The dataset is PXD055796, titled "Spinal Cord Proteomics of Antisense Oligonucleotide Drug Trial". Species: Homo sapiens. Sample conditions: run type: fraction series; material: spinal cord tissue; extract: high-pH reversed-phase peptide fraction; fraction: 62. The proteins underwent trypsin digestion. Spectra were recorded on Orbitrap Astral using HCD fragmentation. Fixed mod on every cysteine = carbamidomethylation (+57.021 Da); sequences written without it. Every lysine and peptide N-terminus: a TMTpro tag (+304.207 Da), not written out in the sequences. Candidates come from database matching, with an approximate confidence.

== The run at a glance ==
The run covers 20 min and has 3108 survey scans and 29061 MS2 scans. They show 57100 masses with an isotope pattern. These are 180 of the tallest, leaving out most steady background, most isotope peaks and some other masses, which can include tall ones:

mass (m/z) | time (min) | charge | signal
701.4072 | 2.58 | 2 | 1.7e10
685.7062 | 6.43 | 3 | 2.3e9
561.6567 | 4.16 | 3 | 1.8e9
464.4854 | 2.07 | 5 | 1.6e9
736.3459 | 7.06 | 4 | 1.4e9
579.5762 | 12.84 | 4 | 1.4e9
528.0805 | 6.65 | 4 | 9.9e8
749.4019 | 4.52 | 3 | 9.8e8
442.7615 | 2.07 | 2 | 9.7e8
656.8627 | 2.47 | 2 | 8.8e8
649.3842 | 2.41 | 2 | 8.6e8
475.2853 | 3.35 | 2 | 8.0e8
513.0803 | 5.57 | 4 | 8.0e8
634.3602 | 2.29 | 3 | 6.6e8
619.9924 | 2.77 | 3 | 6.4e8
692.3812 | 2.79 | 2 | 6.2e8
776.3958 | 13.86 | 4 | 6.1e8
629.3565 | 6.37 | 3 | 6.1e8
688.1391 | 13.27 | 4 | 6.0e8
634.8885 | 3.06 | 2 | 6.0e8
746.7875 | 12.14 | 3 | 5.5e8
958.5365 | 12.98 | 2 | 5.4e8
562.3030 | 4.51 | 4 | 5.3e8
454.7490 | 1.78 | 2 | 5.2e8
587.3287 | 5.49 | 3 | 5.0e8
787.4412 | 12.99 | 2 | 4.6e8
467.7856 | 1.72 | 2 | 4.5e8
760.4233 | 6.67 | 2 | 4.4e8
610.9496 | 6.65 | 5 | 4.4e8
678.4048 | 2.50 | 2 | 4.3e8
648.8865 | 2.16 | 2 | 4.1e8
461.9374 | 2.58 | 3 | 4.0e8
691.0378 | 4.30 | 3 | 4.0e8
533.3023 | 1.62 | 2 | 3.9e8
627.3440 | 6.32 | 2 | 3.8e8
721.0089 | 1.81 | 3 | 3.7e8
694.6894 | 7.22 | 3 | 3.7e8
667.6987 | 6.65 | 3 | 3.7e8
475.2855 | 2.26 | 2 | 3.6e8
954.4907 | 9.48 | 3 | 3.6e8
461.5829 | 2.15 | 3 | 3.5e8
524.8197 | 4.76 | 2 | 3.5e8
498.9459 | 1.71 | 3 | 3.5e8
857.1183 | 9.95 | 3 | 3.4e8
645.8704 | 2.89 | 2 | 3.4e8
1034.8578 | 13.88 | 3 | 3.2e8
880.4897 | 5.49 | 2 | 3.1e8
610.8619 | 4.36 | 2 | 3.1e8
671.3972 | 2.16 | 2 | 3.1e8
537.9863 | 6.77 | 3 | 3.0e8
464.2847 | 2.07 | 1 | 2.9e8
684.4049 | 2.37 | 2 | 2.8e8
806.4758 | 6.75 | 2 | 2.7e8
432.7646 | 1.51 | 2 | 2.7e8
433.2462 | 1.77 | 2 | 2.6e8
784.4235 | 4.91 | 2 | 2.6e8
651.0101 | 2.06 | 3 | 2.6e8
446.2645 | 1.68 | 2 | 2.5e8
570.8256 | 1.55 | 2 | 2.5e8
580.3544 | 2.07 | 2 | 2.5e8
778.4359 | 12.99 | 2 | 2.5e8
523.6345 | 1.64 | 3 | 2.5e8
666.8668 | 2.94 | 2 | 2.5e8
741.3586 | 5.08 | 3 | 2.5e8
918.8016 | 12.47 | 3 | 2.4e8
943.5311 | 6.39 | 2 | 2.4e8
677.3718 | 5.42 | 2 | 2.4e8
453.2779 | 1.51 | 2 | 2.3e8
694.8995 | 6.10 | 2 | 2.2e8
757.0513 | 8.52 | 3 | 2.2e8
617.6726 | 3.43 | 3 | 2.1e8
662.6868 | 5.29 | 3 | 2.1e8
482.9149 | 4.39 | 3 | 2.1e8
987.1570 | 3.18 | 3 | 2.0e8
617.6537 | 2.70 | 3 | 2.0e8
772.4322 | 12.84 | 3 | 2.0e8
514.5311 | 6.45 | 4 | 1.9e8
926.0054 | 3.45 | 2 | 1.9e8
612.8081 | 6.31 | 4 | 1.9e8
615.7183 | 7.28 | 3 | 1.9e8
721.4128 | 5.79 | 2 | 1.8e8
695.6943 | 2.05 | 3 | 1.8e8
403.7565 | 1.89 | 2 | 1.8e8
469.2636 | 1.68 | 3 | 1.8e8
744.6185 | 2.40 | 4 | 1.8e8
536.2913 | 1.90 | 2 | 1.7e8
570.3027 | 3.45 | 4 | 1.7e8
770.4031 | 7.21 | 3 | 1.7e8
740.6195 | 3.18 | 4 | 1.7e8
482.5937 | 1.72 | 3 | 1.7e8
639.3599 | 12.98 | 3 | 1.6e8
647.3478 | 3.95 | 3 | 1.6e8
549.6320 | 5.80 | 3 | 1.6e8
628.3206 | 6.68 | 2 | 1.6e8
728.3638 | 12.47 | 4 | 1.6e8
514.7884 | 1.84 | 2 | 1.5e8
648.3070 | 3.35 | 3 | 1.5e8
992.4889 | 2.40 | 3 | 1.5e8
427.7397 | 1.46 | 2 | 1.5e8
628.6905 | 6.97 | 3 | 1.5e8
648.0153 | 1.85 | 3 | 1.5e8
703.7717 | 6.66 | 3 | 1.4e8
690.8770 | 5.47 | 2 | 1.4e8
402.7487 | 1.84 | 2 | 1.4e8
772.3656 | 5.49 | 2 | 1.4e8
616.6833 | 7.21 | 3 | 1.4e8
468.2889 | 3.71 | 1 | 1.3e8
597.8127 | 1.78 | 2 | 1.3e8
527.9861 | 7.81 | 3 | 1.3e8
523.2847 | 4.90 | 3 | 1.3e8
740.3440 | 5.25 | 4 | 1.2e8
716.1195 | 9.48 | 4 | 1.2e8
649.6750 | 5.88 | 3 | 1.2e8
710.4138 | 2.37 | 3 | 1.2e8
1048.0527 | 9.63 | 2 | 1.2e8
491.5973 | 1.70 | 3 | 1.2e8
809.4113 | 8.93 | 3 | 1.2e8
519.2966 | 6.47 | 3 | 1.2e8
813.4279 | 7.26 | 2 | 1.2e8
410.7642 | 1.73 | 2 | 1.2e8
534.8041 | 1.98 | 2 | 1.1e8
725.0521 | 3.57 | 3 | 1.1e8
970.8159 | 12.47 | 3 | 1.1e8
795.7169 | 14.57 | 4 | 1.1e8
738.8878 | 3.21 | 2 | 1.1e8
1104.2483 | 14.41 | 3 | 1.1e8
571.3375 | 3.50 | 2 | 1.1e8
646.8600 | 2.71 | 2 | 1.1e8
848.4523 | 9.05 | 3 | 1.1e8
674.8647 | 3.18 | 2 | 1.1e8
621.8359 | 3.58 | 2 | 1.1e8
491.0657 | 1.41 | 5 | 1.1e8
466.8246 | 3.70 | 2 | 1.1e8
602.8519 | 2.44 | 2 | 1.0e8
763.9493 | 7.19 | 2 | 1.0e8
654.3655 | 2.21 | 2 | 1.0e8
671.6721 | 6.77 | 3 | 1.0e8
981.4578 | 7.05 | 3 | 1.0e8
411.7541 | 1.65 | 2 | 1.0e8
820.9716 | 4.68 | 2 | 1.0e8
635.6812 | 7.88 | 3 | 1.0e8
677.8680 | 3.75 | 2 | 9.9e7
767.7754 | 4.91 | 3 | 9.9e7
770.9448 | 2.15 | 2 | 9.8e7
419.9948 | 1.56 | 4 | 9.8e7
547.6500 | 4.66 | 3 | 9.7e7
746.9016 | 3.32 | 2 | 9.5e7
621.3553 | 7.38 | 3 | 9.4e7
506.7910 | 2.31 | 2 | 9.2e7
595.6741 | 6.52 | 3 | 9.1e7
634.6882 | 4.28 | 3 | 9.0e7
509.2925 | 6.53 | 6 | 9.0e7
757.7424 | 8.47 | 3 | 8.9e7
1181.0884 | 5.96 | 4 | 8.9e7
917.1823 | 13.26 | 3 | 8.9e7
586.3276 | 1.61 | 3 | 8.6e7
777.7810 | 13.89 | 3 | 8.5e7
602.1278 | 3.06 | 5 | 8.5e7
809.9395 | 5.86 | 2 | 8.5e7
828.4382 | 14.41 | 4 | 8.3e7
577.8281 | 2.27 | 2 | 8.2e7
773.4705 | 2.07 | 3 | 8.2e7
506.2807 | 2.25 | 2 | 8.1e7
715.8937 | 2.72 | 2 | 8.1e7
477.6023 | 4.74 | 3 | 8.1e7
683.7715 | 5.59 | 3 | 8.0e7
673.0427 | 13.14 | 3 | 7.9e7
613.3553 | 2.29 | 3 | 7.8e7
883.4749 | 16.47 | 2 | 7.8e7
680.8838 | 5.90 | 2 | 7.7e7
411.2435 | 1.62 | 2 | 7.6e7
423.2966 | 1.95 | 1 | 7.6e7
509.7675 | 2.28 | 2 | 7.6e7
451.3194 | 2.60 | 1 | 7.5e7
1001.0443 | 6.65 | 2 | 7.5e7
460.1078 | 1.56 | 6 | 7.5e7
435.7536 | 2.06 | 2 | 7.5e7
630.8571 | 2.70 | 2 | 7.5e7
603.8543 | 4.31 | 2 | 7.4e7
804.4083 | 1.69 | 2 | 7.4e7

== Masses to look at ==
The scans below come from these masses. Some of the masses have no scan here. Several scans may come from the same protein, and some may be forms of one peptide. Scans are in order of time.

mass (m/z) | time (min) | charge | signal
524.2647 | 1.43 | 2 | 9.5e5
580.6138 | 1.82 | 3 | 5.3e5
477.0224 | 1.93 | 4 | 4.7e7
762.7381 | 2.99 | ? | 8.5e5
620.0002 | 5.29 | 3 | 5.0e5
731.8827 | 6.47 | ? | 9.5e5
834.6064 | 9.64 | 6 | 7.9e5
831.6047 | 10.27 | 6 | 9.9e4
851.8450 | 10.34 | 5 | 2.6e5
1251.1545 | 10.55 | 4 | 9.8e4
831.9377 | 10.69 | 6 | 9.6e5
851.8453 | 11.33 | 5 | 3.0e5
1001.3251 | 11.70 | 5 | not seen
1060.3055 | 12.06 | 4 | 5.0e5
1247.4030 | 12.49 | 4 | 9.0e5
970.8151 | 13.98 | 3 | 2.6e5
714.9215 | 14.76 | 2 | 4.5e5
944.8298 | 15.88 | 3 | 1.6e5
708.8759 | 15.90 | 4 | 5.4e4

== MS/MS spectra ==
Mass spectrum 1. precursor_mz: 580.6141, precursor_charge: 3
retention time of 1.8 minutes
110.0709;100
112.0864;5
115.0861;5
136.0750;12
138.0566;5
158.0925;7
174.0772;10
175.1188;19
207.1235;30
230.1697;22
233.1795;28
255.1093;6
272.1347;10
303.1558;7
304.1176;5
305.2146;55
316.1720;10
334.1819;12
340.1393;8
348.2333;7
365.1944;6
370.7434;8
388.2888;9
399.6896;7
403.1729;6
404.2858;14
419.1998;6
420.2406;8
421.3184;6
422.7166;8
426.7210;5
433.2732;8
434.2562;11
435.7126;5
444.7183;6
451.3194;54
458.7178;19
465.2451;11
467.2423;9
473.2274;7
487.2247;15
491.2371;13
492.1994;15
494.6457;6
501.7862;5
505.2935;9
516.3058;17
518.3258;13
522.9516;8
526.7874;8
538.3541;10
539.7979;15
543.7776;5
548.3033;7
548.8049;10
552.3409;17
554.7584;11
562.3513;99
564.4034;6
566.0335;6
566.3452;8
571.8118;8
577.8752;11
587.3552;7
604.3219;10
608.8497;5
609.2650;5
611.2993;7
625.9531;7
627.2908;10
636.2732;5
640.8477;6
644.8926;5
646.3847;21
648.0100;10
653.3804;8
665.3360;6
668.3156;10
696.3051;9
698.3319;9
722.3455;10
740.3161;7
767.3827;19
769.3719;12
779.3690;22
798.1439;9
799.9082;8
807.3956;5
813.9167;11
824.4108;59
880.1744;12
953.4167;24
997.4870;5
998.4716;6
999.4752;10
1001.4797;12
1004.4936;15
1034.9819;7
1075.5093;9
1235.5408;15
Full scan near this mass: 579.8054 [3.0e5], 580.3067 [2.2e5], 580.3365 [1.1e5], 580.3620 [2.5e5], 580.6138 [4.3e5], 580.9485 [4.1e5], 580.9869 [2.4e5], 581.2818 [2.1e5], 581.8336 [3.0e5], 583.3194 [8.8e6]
Fragment ions: 175.1188 is y1; 491.2371 is y4; 604.3219 is y5; 767.3827 is y6; 824.4108 is y7; 1075.5093 is y10; 1235.5408 is y11; 434.2562 is b1; 505.2935 is b2; 722.3455 is b4; 779.3690 is b5; 458.7178 is b6++; 487.2247 is b7++; 158.0925 is y1-NH3; 272.1347 is y2-NH3; 403.1729 is y3-NH3; 473.2274 is y4-H2O; 110.0709 is immonium H; 112.0864 is immonium R-NH3; 136.0750 is immonium Y; 305.2146 is whole tag
Sequences that fit:
1. EACGGHGYLAMNR, 0.99
Source protein: Peroxisomal acyl-coenzyme A oxidase 3 (ACOX3, O15254)

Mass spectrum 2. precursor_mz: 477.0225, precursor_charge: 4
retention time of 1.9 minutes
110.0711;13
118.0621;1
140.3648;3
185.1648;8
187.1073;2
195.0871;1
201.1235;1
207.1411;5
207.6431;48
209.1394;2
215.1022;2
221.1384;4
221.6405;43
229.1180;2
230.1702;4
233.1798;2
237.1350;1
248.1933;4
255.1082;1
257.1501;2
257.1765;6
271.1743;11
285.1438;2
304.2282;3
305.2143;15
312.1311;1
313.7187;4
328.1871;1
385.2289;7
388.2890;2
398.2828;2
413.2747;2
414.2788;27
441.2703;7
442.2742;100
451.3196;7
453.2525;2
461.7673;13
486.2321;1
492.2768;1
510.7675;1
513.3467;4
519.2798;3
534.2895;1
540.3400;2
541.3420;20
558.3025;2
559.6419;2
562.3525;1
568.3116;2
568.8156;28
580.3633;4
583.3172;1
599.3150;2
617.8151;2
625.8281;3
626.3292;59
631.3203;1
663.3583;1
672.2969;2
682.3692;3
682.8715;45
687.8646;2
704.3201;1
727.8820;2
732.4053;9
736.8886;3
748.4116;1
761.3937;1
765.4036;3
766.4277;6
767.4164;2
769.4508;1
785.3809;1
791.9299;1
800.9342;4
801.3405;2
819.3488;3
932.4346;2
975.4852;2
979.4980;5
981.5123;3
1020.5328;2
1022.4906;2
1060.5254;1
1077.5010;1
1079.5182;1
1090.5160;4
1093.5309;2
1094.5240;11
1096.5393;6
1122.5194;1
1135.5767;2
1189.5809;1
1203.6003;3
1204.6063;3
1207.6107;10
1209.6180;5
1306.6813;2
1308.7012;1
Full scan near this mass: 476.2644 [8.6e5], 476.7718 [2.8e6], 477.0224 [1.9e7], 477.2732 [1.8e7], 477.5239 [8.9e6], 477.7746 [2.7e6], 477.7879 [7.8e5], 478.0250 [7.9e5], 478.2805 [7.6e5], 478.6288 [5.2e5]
Fragment ions: 451.3196 is y1; 580.3633 is y2; 766.4277 is y4; 461.7673 is y5++; 519.2798 is y6++; 568.8156 is y7++; 626.3292 is y8++; 682.8715 is y9++; 732.4053 is y10++; 442.2742 is b1; 221.6405 is b1++; 541.3420 is b2; 271.1743 is b2++; 769.4508 is b4; 385.2289 is b4++; 492.2768 is b6++; 663.3583 is b9++; 727.8820 is b10++; 562.3525 is y2-H2O; 748.4116 is y4-H2O; 453.2525 is y5-NH3++; 1020.5328 is y6-NH3; 510.7675 is y6-NH3++; 617.8151 is y8-NH3++; 414.2788 is a1; 513.3467 is a2; 187.1073 is int DV-CO; 201.1235 is int ID-CO; 215.1022 is int DV; 229.1180 is int ID; 328.1871 is int VID; 486.2321 is int DVDR; 110.0711 is immonium H; 305.2143 is whole tag
Sequences that fit:
1. HVIDVDRGEEK, 0.99
Source protein: Aquaporin-4 (AQP4, P55087)

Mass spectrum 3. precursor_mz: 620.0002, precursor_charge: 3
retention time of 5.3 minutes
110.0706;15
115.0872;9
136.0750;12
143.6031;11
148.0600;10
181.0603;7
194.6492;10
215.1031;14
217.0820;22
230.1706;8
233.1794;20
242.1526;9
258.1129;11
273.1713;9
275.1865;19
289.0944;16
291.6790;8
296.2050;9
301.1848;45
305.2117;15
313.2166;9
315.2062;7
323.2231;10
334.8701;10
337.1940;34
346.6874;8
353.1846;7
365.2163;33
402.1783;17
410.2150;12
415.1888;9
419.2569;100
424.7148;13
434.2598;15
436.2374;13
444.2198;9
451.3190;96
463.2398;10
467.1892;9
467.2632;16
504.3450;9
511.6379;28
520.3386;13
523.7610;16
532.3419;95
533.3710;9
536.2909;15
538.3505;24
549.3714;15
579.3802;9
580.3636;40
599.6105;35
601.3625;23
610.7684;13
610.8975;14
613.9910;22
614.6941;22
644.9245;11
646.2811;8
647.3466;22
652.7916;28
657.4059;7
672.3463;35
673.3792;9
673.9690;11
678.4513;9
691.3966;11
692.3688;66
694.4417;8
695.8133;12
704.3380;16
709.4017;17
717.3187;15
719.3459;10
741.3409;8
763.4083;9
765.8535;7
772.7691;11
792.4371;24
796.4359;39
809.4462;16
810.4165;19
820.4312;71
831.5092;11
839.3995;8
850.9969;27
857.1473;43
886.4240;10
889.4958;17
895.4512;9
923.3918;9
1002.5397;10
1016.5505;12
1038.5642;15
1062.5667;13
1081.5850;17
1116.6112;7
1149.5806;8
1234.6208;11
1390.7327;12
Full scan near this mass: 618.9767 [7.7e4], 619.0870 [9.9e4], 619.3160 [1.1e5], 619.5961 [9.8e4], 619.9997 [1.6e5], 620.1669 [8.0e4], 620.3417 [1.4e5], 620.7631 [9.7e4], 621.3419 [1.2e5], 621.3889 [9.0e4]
Fragment ions: 451.3190 is y1; 580.3636 is y2; 709.4017 is y3; 796.4359 is y4; 463.2398 is y5++; 1038.5642 is y6; 419.2569 is b1; 532.3419 is b2; 692.3688 is b3; 820.4312 is b4; 1062.5667 is b6; 1149.5806 is b7; 691.3966 is y3-H2O; 346.6874 is y3-NH3++; 504.3450 is a2; 792.4371 is a4; 613.9910 is precursor-H2O+++; 402.1783 is int LCQ; 305.2117 is whole tag
Sequences that fit:
1. NLCQLESEEK, 0.99
Source protein: Ubiquitin carboxyl-terminal hydrolase 40 (USP40, Q9NVE5)

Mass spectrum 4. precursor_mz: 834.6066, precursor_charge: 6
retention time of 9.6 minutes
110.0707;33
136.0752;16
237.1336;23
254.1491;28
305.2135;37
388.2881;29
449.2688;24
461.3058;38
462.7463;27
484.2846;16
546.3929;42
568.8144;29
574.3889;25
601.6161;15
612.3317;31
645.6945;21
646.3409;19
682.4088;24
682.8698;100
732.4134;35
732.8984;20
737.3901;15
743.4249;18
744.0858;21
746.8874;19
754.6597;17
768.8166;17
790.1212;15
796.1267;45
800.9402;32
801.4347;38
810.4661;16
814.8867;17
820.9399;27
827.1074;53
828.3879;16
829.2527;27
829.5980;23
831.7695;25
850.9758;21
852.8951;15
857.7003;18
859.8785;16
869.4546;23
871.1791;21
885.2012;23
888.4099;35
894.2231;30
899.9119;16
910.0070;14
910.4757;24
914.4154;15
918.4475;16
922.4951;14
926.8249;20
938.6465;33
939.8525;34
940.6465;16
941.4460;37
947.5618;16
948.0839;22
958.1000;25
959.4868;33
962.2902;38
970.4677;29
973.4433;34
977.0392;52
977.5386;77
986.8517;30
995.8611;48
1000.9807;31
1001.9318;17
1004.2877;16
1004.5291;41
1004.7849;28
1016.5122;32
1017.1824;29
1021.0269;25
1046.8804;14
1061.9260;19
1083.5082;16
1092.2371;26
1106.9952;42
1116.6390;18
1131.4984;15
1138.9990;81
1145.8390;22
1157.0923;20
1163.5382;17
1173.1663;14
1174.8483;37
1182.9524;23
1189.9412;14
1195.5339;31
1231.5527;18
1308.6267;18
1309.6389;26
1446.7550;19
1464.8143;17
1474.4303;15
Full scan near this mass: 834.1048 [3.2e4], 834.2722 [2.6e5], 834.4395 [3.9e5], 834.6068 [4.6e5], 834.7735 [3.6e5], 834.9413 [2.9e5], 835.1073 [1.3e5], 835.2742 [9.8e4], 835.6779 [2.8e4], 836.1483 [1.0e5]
Fragment ions: 568.8144 is y7++; 682.8698 is y9++; 732.4134 is y10++; 800.9402 is y11++; 977.0392 is y15++; 871.1791 is y18+++; 449.2688 is b2; 612.3317 is b3; 888.4099 is b5; 1231.5527 is b8; 973.4433 is b14++; 1138.9990 is b17++; 1195.5339 is b18++; 1308.6267 is b20++; 1474.4303 is b34+++; 1446.7550 is y10-NH3; 899.9119 is b13-H2O++; 254.1491 is int PGV; 110.0707 is immonium H; 136.0752 is immonium Y; 305.2135 is whole tag; 801.4347 is y11++ 13C; 977.5386 is y15++ 13C
Sequences that fit:
1. GSYM(ox)EVEDN(deam)RSQVETDDLILKPGVVHVIDVDRGEEK selected as M+2, 0.45
2. GSYM(ox)EVEDNRSQ(deam)VETDDLILKPGVVHVIDVDRGEEK selected as M+2, 0.15
Source protein: Aquaporin-4 (AQP4, P55087), if the peptide is right

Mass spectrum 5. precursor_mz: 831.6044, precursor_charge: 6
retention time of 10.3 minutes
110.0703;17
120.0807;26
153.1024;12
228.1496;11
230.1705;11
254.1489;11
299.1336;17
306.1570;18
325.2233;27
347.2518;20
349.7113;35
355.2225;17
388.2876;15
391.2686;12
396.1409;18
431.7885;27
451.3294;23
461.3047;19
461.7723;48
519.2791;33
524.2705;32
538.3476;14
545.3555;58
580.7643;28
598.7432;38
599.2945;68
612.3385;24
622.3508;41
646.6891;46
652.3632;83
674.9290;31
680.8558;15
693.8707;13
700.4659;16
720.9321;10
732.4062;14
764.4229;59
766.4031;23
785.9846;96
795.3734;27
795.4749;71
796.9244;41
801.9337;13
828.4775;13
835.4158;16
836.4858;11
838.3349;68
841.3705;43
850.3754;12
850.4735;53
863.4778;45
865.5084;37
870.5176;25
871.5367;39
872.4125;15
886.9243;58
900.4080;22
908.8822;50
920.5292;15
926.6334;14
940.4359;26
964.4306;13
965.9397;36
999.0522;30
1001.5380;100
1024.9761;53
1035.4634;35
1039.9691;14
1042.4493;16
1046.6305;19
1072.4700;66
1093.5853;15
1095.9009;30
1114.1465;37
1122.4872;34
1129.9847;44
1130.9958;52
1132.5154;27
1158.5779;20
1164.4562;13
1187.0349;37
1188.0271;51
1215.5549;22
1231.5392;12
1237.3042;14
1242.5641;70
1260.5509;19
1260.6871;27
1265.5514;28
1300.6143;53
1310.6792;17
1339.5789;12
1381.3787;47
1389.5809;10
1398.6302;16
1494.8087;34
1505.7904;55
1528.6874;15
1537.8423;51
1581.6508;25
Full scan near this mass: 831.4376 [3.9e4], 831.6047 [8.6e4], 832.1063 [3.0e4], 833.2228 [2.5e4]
Fragment ions: 461.7723 is y5++; 519.2791 is y6++; 732.4062 is y10++; 850.4735 is y12++; 908.8822 is y19+++; 612.3385 is b3; 872.4125 is b5; 1215.5549 is b8; 1130.9958 is b17++; 1300.6143 is b20++; 1095.9009 is b24+++; 1122.4872 is b17-NH3++; 110.0703 is immonium H
Sequences that fit:
1. GSYMEVEDN(deam)RSQVETDDLILKPGVVHVIDVDRGEEK, 0.25
2. GSYMEVEDNRSQ(deam)VETDDLILKPGVVHVIDVDRGEEK, 0.10
Positional isomers that this scan does not fully resolve.
Source protein: Aquaporin-4 (AQP4, P55087), if the peptide is right

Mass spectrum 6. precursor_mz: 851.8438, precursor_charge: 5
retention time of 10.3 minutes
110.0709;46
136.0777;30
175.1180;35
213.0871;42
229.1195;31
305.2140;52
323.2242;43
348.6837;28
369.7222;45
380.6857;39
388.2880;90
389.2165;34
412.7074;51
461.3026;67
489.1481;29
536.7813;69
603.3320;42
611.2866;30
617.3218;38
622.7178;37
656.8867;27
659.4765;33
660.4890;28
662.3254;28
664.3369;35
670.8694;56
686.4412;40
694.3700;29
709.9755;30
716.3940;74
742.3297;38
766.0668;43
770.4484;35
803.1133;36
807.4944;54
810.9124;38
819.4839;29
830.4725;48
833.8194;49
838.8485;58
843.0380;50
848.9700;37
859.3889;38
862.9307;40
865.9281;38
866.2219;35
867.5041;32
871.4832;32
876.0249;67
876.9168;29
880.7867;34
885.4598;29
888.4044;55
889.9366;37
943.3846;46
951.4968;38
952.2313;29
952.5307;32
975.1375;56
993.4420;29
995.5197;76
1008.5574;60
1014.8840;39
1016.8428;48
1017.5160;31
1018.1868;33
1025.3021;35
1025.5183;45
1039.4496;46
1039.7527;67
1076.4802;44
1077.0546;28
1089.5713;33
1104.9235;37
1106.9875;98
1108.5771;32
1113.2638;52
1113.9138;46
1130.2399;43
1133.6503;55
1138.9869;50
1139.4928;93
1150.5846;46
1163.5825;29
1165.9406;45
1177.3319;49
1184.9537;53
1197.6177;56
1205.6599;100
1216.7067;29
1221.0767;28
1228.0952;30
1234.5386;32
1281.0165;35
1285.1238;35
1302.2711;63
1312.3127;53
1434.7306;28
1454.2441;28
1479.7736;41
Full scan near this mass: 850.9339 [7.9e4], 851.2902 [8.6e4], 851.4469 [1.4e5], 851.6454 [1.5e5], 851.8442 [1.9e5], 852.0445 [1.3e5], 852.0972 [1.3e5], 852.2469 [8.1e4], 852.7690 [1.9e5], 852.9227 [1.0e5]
Fragment ions: 175.1180 is y1; 389.2165 is y3; 617.3218 is y5; 716.3940 is y6; 1205.6599 is y11; 603.3320 is y11++; 819.4839 is y12++; 876.0249 is y13++; 1089.5713 is y26+++; 888.4044 is b5; 859.3889 is b12++; 1138.9869 is b17++; 1016.8428 is b21+++; 867.5041 is y13-NH3++; 110.0709 is immonium H; 136.0777 is immonium Y; 305.2140 is whole tag; 1139.4928 is b17++ 13C
Sequences that fit:
1. GSYM(ox)EVEDN(deam)RSQVETDDLILKPGVVHVIDVDR selected as M+2, 0.70
2. GSYM(ox)EVEDNRSQ(deam)VETDDLILKPGVVHVIDVDR selected as M+2, 0.15
Source protein: Aquaporin-4 (AQP4, P55087)

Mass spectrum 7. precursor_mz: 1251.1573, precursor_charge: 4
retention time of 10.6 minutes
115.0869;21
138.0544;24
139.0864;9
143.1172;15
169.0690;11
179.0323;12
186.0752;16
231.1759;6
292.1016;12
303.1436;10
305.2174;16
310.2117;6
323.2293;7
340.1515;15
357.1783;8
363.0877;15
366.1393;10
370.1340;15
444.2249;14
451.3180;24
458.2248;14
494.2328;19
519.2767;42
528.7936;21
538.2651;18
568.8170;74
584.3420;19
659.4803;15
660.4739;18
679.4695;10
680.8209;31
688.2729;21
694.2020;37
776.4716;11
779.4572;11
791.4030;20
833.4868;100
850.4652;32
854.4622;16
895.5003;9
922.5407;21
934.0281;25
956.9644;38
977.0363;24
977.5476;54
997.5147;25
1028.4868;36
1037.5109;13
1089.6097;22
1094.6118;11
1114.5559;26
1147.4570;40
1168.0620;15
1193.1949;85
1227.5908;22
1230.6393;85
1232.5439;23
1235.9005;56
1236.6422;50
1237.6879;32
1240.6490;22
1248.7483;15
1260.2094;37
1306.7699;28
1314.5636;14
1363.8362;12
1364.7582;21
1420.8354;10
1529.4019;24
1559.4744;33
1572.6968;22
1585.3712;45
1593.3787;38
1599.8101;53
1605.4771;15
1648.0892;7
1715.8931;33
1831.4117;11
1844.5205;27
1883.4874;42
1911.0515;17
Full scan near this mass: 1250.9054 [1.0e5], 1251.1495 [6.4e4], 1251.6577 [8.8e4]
Fragment ions: 451.3180 is y1; 922.5407 is y5; 519.2767 is y6++; 568.8170 is y7++; 1364.7582 is y9; 850.4652 is y12++; 977.0363 is y15++; 1193.1949 is y16++; 833.4868 is y17+++; 1572.6968 is b11-NH3; 584.3420 is a3; 357.1783 is int QVE; 458.2248 is int QVET
Sequences that fit:
1. GSYM(ox)EVEDN(deam)RSQVETDDLILKPGVVHVIDVDRGEEK selected as M+1, 0.35
2. GSYM(ox)EVEDNRSQVETDDLILKPGVVHVIDVDRGEEK selected as M+2, 0.25
3. GSYM(ox)EVEDNRSQ(deam)VETDDLILKPGVVHVIDVDRGEEK selected as M+1, 0.05
The 1 Da shift has two readings: isotope or deamidation.
Source protein: Aquaporin-4 (AQP4, P55087), if the peptide is right

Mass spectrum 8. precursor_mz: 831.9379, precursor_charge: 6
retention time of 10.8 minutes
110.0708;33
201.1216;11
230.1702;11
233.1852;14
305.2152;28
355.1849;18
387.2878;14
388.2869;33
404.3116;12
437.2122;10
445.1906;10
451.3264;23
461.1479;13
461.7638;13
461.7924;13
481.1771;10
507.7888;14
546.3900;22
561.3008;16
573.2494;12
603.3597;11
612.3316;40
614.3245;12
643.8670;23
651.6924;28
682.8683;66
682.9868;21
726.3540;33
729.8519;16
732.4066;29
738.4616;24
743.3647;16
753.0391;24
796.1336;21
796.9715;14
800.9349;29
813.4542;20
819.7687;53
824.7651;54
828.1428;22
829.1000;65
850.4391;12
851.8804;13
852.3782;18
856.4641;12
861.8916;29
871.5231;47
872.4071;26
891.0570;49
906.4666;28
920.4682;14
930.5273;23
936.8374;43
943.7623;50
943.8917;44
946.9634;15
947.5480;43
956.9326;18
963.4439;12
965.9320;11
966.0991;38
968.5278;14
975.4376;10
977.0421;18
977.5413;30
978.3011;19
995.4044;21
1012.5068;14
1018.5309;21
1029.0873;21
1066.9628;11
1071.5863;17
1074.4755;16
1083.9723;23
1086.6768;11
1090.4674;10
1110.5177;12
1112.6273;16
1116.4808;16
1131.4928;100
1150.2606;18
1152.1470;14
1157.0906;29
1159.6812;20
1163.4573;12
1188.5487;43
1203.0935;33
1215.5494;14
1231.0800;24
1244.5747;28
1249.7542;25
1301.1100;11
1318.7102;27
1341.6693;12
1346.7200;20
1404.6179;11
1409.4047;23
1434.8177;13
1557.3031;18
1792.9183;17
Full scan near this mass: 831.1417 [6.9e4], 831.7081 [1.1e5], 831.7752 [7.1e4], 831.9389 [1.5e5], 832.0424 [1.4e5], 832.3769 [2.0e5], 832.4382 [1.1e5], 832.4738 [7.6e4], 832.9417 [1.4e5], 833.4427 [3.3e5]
Fragment ions: 451.3264 is y1; 461.7638 is y5++; 682.8683 is y9++; 732.4066 is y10++; 800.9349 is y11++; 977.0421 is y15++; 651.6924 is y15+++; 1249.7542 is y17++; 612.3316 is b3; 743.3647 is b4; 872.4071 is b5; 1215.5494 is b8; 1346.7200 is y9-H2O; 968.5278 is y15-NH3++; 956.9326 is b14-NH3++; 110.0708 is immonium H; 305.2152 is whole tag; 977.5413 is y15++ 13C
Sequences that fit:
1. GSYMEVEDN(deam)RSQVETDDLILKPGVVHVIDVDRGEEK selected as M+2, 0.50
2. GSYMEVEDNRSQ(deam)VETDDLILKPGVVHVIDVDRGEEK selected as M+2, 0.15
3. GSYMEVEDNRSQVETDDLILKPGVVHVIDVDRGEEK selected as M+3, 0.10
The 1 Da shift has two readings: isotope or deamidation.
Source protein: Aquaporin-4 (AQP4, P55087), if the peptide is right

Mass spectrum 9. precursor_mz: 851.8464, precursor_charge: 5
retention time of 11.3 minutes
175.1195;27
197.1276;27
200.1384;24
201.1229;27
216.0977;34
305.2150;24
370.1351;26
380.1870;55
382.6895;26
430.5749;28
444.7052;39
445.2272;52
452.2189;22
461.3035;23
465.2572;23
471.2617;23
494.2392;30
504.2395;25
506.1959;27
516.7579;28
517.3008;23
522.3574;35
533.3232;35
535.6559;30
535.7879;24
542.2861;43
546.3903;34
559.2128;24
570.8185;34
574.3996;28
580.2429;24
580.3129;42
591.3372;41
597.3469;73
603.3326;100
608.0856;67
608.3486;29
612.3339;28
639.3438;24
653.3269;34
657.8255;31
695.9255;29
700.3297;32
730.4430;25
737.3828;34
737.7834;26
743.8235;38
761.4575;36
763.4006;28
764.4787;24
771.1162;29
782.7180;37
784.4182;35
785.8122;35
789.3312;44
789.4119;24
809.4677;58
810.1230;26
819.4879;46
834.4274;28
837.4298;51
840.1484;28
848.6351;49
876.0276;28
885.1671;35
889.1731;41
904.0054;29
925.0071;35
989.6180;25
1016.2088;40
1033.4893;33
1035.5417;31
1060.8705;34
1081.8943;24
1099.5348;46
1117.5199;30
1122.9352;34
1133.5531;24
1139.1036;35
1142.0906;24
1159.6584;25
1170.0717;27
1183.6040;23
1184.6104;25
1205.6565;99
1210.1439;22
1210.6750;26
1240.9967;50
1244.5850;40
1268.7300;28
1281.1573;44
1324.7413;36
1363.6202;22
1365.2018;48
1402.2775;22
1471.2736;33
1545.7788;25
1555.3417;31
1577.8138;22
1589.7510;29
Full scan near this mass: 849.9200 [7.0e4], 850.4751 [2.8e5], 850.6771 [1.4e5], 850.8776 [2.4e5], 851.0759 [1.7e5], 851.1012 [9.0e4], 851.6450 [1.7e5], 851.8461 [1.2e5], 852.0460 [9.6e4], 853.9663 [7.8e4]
Fragment ions: 175.1195 is y1; 504.2395 is y4; 1205.6565 is y11; 603.3326 is y11++; 819.4879 is y12++; 876.0276 is y13++; 1268.7300 is y20++; 612.3339 is b3; 517.3008 is y9-H2O++; 1210.6750 is y19-NH3++; 305.2150 is whole tag
Sequences that fit:
1. GSYM(ox)EVEDNRSQVETDDLILKPGVVHVIDVDR selected as M+3, 0.25
2. GSYM(ox)EVEDN(deam)RSQVETDDLILKPGVVHVIDVDR selected as M+2, 0.20
The 1 Da shift has two readings: isotope or deamidation.
Source protein: Aquaporin-4 (AQP4, P55087), if the peptide is right

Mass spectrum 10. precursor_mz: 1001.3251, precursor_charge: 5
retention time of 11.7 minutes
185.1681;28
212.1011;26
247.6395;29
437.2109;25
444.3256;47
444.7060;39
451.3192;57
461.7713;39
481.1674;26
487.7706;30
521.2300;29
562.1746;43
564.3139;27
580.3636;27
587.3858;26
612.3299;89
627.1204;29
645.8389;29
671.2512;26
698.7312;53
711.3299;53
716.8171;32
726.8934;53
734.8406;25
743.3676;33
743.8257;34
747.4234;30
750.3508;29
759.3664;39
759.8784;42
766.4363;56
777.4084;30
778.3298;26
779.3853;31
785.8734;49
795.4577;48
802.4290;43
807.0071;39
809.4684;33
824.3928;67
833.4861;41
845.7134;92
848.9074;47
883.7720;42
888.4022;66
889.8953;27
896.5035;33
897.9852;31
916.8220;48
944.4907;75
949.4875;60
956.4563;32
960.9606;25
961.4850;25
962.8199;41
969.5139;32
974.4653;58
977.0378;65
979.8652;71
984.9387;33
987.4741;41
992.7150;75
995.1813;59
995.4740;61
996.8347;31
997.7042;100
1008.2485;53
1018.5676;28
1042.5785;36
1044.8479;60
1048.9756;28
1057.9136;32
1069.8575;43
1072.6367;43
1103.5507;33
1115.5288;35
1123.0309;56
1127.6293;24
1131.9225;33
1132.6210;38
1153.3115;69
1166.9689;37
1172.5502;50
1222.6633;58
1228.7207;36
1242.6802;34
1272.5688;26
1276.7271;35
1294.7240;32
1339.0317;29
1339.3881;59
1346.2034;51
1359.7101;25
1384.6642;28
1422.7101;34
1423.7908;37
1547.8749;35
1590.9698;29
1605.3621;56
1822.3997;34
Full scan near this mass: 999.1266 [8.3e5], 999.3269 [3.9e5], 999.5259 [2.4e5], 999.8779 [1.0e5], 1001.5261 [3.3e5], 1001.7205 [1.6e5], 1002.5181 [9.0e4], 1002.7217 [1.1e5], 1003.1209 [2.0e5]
Fragment ions: 451.3192 is y1; 580.3636 is y2; 766.4363 is y4; 461.7713 is y5++; 977.0378 is y15++; 833.4861 is y17+++; 1166.9689 is y26+++; 612.3299 is b3; 759.3664 is b4; 888.4022 is b5; 987.4741 is b6
Sequences that fit:
1. GSYM(ox)EVEDN(deam)RSQVETDDLILKPGVVHVIDVDRGEEK selected as M+2, 0.70
2. GSYM(ox)EVEDNRSQ(deam)VETDDLILKPGVVHVIDVDRGEEK selected as M+2, 0.15
Source protein: Aquaporin-4 (AQP4, P55087), if the peptide is right

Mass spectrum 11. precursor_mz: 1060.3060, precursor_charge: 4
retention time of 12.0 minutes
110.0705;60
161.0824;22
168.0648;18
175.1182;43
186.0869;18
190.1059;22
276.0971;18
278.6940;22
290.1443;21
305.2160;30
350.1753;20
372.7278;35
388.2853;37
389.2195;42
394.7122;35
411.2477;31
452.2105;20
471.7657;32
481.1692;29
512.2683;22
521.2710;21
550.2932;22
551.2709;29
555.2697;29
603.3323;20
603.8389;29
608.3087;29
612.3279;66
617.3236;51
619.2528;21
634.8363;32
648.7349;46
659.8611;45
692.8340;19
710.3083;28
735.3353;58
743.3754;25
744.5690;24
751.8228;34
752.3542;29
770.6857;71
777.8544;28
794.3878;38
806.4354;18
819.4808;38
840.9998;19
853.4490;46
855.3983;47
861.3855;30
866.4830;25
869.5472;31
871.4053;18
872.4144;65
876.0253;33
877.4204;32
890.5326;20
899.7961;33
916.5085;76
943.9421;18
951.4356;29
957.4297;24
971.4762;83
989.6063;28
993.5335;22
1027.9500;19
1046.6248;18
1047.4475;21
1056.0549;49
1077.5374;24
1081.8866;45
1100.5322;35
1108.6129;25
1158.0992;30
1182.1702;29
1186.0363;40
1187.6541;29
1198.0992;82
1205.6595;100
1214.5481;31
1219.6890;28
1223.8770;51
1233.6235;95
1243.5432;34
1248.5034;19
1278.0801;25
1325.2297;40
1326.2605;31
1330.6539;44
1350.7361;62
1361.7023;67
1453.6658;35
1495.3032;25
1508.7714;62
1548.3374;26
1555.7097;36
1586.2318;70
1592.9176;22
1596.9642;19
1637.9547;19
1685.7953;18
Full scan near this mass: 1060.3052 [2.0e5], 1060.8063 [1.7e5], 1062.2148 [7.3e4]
Fragment ions: 175.1182 is y1; 290.1443 is y2; 389.2195 is y3; 617.3236 is y5; 853.4490 is y7; 1108.6129 is y10; 1205.6595 is y11; 603.3323 is y11++; 1637.9547 is y12; 819.4808 is y12++; 876.0253 is y13++; 1046.6248 is y16++; 612.3279 is b3; 743.3754 is b4; 872.4144 is b5; 971.4762 is b6; 1100.5322 is b7; 1187.6541 is y11-H2O; 735.3353 is b10-NH3++; 1555.7097 is b11-H2O; 110.0705 is immonium H; 305.2160 is whole tag; 603.8389 is y11++ 13C
Sequences that fit:
1. GSYMEVEDN(deam)RSQVETDDLILKPGVVHVIDVDR selected as M+1, 0.55
2. GSYMEVEDNRSQVETDDLILKPGVVHVIDVDR selected as M+2, 0.20
3. GSYMEVEDNRSQ(deam)VETDDLILKPGVVHVIDVDR selected as M+1, 0.15
The 1 Da shift has two readings: isotope or deamidation.
Source protein: Aquaporin-4 (AQP4, P55087)

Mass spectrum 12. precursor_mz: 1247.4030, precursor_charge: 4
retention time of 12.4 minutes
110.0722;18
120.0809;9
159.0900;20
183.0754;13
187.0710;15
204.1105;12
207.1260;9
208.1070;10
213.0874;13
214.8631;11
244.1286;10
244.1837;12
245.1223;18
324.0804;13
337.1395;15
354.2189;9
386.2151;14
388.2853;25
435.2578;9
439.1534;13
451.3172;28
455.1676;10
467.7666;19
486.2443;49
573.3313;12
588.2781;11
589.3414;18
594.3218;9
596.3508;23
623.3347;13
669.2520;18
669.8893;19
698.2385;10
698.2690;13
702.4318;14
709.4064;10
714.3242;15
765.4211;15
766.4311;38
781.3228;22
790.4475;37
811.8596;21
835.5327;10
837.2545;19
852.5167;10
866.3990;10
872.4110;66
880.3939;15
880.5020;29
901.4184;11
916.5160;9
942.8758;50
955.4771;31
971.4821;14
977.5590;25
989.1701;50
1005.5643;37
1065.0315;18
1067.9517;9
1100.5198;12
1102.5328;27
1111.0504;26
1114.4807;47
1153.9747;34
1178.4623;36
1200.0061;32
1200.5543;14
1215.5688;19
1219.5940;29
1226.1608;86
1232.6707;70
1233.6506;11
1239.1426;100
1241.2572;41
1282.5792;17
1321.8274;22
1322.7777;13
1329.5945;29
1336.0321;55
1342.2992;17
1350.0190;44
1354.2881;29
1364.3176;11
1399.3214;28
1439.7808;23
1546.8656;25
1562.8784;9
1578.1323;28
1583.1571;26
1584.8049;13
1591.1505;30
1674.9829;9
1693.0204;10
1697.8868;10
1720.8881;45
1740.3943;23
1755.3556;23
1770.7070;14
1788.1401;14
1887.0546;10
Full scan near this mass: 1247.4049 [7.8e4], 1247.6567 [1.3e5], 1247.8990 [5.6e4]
Fragment ions: 451.3172 is y1; 709.4064 is y3; 766.4311 is y4; 872.4110 is b5; 971.4821 is b6; 1100.5198 is b7; 1215.5688 is b8; 1329.5945 is b9; 1233.6506 is y8-H2O; 1354.2881 is y19-NH3++; 594.3218 is b3-H2O; 1584.8049 is b23-H2O++; 110.0722 is immonium H
Sequences that fit:
1. GSYMEVEDNRSQ(deam)VETDDLILKPGVVHVIDVDRGEEK selected as M+2, 0.25
2. GSYMEVEDNRSQVETDDLILKPGVVHVIDVDRGEEK selected as M+3, 0.20
3. GSYMEVEDN(deam)RSQVETDDLILKPGVVHVIDVDRGEEK selected as M+2, 0.15
The 1 Da shift has two readings: isotope or deamidation.
Source protein: Aquaporin-4 (AQP4, P55087), if the peptide is right

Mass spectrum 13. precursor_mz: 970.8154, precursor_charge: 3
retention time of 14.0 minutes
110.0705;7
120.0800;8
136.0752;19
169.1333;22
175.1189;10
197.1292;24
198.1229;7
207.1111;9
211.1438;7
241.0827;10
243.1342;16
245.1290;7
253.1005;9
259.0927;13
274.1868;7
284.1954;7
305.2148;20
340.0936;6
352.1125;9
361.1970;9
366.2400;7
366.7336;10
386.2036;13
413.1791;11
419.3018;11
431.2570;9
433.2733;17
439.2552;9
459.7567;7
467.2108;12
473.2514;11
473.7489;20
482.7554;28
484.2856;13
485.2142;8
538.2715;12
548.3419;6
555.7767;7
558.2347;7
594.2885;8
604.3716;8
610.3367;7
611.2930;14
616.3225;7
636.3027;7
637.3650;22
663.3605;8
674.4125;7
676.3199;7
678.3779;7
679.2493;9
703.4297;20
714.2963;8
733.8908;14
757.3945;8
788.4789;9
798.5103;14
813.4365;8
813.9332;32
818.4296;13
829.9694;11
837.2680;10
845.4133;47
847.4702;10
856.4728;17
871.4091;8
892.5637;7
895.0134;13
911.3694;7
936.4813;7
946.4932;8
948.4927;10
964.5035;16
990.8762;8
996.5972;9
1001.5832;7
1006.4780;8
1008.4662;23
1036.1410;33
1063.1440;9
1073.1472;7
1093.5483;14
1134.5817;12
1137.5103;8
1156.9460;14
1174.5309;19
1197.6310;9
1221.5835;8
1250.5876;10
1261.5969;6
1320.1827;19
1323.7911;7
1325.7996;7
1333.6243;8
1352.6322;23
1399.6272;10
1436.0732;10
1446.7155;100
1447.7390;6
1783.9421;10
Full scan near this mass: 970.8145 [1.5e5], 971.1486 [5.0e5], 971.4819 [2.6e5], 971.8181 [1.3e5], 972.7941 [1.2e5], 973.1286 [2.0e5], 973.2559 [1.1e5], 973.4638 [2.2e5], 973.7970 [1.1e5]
Fragment ions: 175.1189 is y1; 361.1970 is y2; 245.1290 is y3++; 845.4133 is y6; 1008.4662 is y7; 1137.5103 is y8; 1250.5876 is y9; 1446.7155 is y11; 433.2733 is b1; 637.3650 is b3; 964.5035 is b6; 1093.5483 is b7; 818.4296 is b5-NH3; 946.4932 is b6-H2O; 1333.6243 is b9-H2O; 439.2552 is int EIPV; 485.2142 is int PMQQ; 120.0800 is immonium F; 136.0752 is immonium Y; 305.2148 is whole tag
Sequences that fit:
1. QFGPTEEEEIPVLEYPMQQWR, 0.99
Source protein: Peroxisomal acyl-coenzyme A oxidase 3 (ACOX3, O15254)

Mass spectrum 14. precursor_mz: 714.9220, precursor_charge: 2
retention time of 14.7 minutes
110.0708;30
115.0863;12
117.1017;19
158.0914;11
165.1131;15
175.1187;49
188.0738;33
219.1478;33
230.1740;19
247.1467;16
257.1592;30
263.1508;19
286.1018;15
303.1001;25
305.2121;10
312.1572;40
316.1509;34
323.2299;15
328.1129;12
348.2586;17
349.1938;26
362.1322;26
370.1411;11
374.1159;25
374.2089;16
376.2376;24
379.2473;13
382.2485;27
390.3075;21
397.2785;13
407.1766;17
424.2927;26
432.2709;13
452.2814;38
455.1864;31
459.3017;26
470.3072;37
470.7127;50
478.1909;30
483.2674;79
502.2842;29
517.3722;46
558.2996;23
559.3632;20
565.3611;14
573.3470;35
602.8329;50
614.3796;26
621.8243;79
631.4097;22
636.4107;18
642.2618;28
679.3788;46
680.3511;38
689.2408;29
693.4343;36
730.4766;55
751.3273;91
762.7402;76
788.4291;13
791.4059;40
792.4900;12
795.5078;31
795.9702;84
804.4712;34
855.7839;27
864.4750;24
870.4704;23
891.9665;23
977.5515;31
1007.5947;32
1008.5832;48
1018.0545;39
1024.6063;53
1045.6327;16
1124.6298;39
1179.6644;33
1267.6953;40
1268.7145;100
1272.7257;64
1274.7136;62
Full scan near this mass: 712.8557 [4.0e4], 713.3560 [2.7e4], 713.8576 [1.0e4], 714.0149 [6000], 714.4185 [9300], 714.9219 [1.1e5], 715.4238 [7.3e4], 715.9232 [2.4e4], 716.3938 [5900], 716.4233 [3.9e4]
Fragment ions: 175.1187 is y1; 680.3511 is y5; 864.4750 is y7; 977.5515 is y8; 452.2814 is b1; 565.3611 is b2; 636.4107 is b3; 1008.5832 is b6; 158.0914 is y1-NH3; 257.1592 is y2-NH3; 424.2927 is a1; 305.2121 is whole tag
Sequences that fit:
1. FLALVCFVR, 0.90
Source protein: Ras-related GTP-binding protein D (RRAGD, Q9NQL2)

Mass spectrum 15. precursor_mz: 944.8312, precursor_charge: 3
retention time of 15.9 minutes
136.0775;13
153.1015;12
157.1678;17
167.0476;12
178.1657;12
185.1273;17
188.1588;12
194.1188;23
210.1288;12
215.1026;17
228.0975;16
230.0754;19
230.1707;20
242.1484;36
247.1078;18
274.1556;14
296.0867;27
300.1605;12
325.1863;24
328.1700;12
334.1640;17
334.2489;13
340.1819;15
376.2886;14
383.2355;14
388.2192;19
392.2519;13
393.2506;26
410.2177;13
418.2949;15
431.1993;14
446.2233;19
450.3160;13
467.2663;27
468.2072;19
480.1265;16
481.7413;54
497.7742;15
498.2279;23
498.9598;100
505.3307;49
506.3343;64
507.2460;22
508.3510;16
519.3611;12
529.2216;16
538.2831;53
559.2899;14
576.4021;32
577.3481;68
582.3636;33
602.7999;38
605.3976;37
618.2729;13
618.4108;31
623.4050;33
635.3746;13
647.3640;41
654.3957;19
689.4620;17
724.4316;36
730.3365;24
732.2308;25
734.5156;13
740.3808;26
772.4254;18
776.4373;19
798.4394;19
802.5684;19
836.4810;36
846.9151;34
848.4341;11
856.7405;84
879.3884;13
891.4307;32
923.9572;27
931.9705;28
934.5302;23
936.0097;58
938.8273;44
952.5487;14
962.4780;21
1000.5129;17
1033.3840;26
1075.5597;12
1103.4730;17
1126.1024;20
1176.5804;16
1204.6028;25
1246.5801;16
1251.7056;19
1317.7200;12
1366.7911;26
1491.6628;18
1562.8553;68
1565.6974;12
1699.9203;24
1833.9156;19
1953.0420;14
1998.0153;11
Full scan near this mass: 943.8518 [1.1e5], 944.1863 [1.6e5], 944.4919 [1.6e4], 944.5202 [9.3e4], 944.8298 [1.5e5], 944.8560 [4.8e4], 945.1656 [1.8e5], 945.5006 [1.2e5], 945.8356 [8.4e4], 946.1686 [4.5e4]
Fragment ions: 724.4316 is y3; 952.5487 is y5; 1251.7056 is y8; 936.0097 is y13++; 647.3640 is b3; 891.4307 is b5; 962.4780 is b6; 1075.5597 is b7; 1204.6028 is b8; 934.5302 is y5-H2O; 938.8273 is precursor-H2O+++; 136.0775 is immonium Y
Sequences that fit:
1. ENVEDAIELYTEAVDLCLK, 0.90
Source protein: Calpain-7 (CAPN7, Q9Y6W3)

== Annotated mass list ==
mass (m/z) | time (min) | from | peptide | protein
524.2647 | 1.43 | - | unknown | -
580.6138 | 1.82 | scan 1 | EACGGHGYLAMNR | ACOX3
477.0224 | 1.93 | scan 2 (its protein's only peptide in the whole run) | HVIDVDRGEEK | AQP4 (rests on one peptide)
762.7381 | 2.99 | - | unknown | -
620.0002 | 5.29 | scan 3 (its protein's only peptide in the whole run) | NLCQLESEEK | USP40 (rests on one peptide)
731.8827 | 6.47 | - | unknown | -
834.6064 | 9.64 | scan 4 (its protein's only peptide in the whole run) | GSYM(ox)EVEDN(deam)RSQVETDDLILKPGVVHVIDVDRGEEK selected as M+2 (only a guess) | AQP4, if the peptide is right (rests on one peptide)
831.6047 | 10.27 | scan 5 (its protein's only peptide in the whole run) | GSYMEVEDN(deam)RSQVETDDLILKPGVVHVIDVDRGEEK (only a guess) | AQP4, if the peptide is right (rests on one peptide)
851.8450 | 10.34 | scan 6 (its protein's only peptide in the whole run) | GSYM(ox)EVEDN(deam)RSQVETDDLILKPGVVHVIDVDR selected as M+2 (uncertain) | AQP4 (rests on one peptide)
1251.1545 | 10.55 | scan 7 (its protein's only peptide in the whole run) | GSYM(ox)EVEDN(deam)RSQVETDDLILKPGVVHVIDVDRGEEK selected as M+1 (only a guess) | AQP4, if the peptide is right (rests on one peptide)
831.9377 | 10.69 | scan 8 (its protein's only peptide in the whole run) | GSYMEVEDN(deam)RSQVETDDLILKPGVVHVIDVDRGEEK selected as M+2 (only a guess) | AQP4, if the peptide is right (rests on one peptide)
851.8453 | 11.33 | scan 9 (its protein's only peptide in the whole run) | GSYM(ox)EVEDNRSQVETDDLILKPGVVHVIDVDR selected as M+3 (only a guess) | AQP4, if the peptide is right (rests on one peptide)
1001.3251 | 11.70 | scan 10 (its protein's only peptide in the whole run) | GSYM(ox)EVEDN(deam)RSQVETDDLILKPGVVHVIDVDRGEEK selected as M+2 (uncertain) | AQP4, if the peptide is right (rests on one peptide)
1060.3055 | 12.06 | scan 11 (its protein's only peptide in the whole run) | GSYMEVEDN(deam)RSQVETDDLILKPGVVHVIDVDR selected as M+1 (uncertain) | AQP4 (rests on one peptide)
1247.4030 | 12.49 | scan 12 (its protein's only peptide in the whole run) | GSYMEVEDNRSQ(deam)VETDDLILKPGVVHVIDVDRGEEK selected as M+2 (only a guess) | AQP4, if the peptide is right (rests on one peptide)
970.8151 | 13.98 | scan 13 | QFGPTEEEEIPVLEYPMQQWR | ACOX3
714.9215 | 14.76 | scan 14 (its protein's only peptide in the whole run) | FLALVCFVR | RRAGD (rests on one peptide)
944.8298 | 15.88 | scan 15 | ENVEDAIELYTEAVDLCLK | CAPN7
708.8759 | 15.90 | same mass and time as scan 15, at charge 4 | ENVEDAIELYTEAVDLCLK | CAPN7

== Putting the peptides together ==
- Scans 1 and 13: 2 peptides of Peroxisomal acyl-coenzyme A oxidase 3 (ACOX3, O15254). These scans cover residues 335-355 and 424-436 of its 700 residues.
- Scans 2, 6 and 11: 2 peptides of Aquaporin-4 (AQP4, P55087). These scans cover residues 275-310 of its 323 residues. Scans 4, 5, 7, 8, 9, 10 and 12 may belong here too.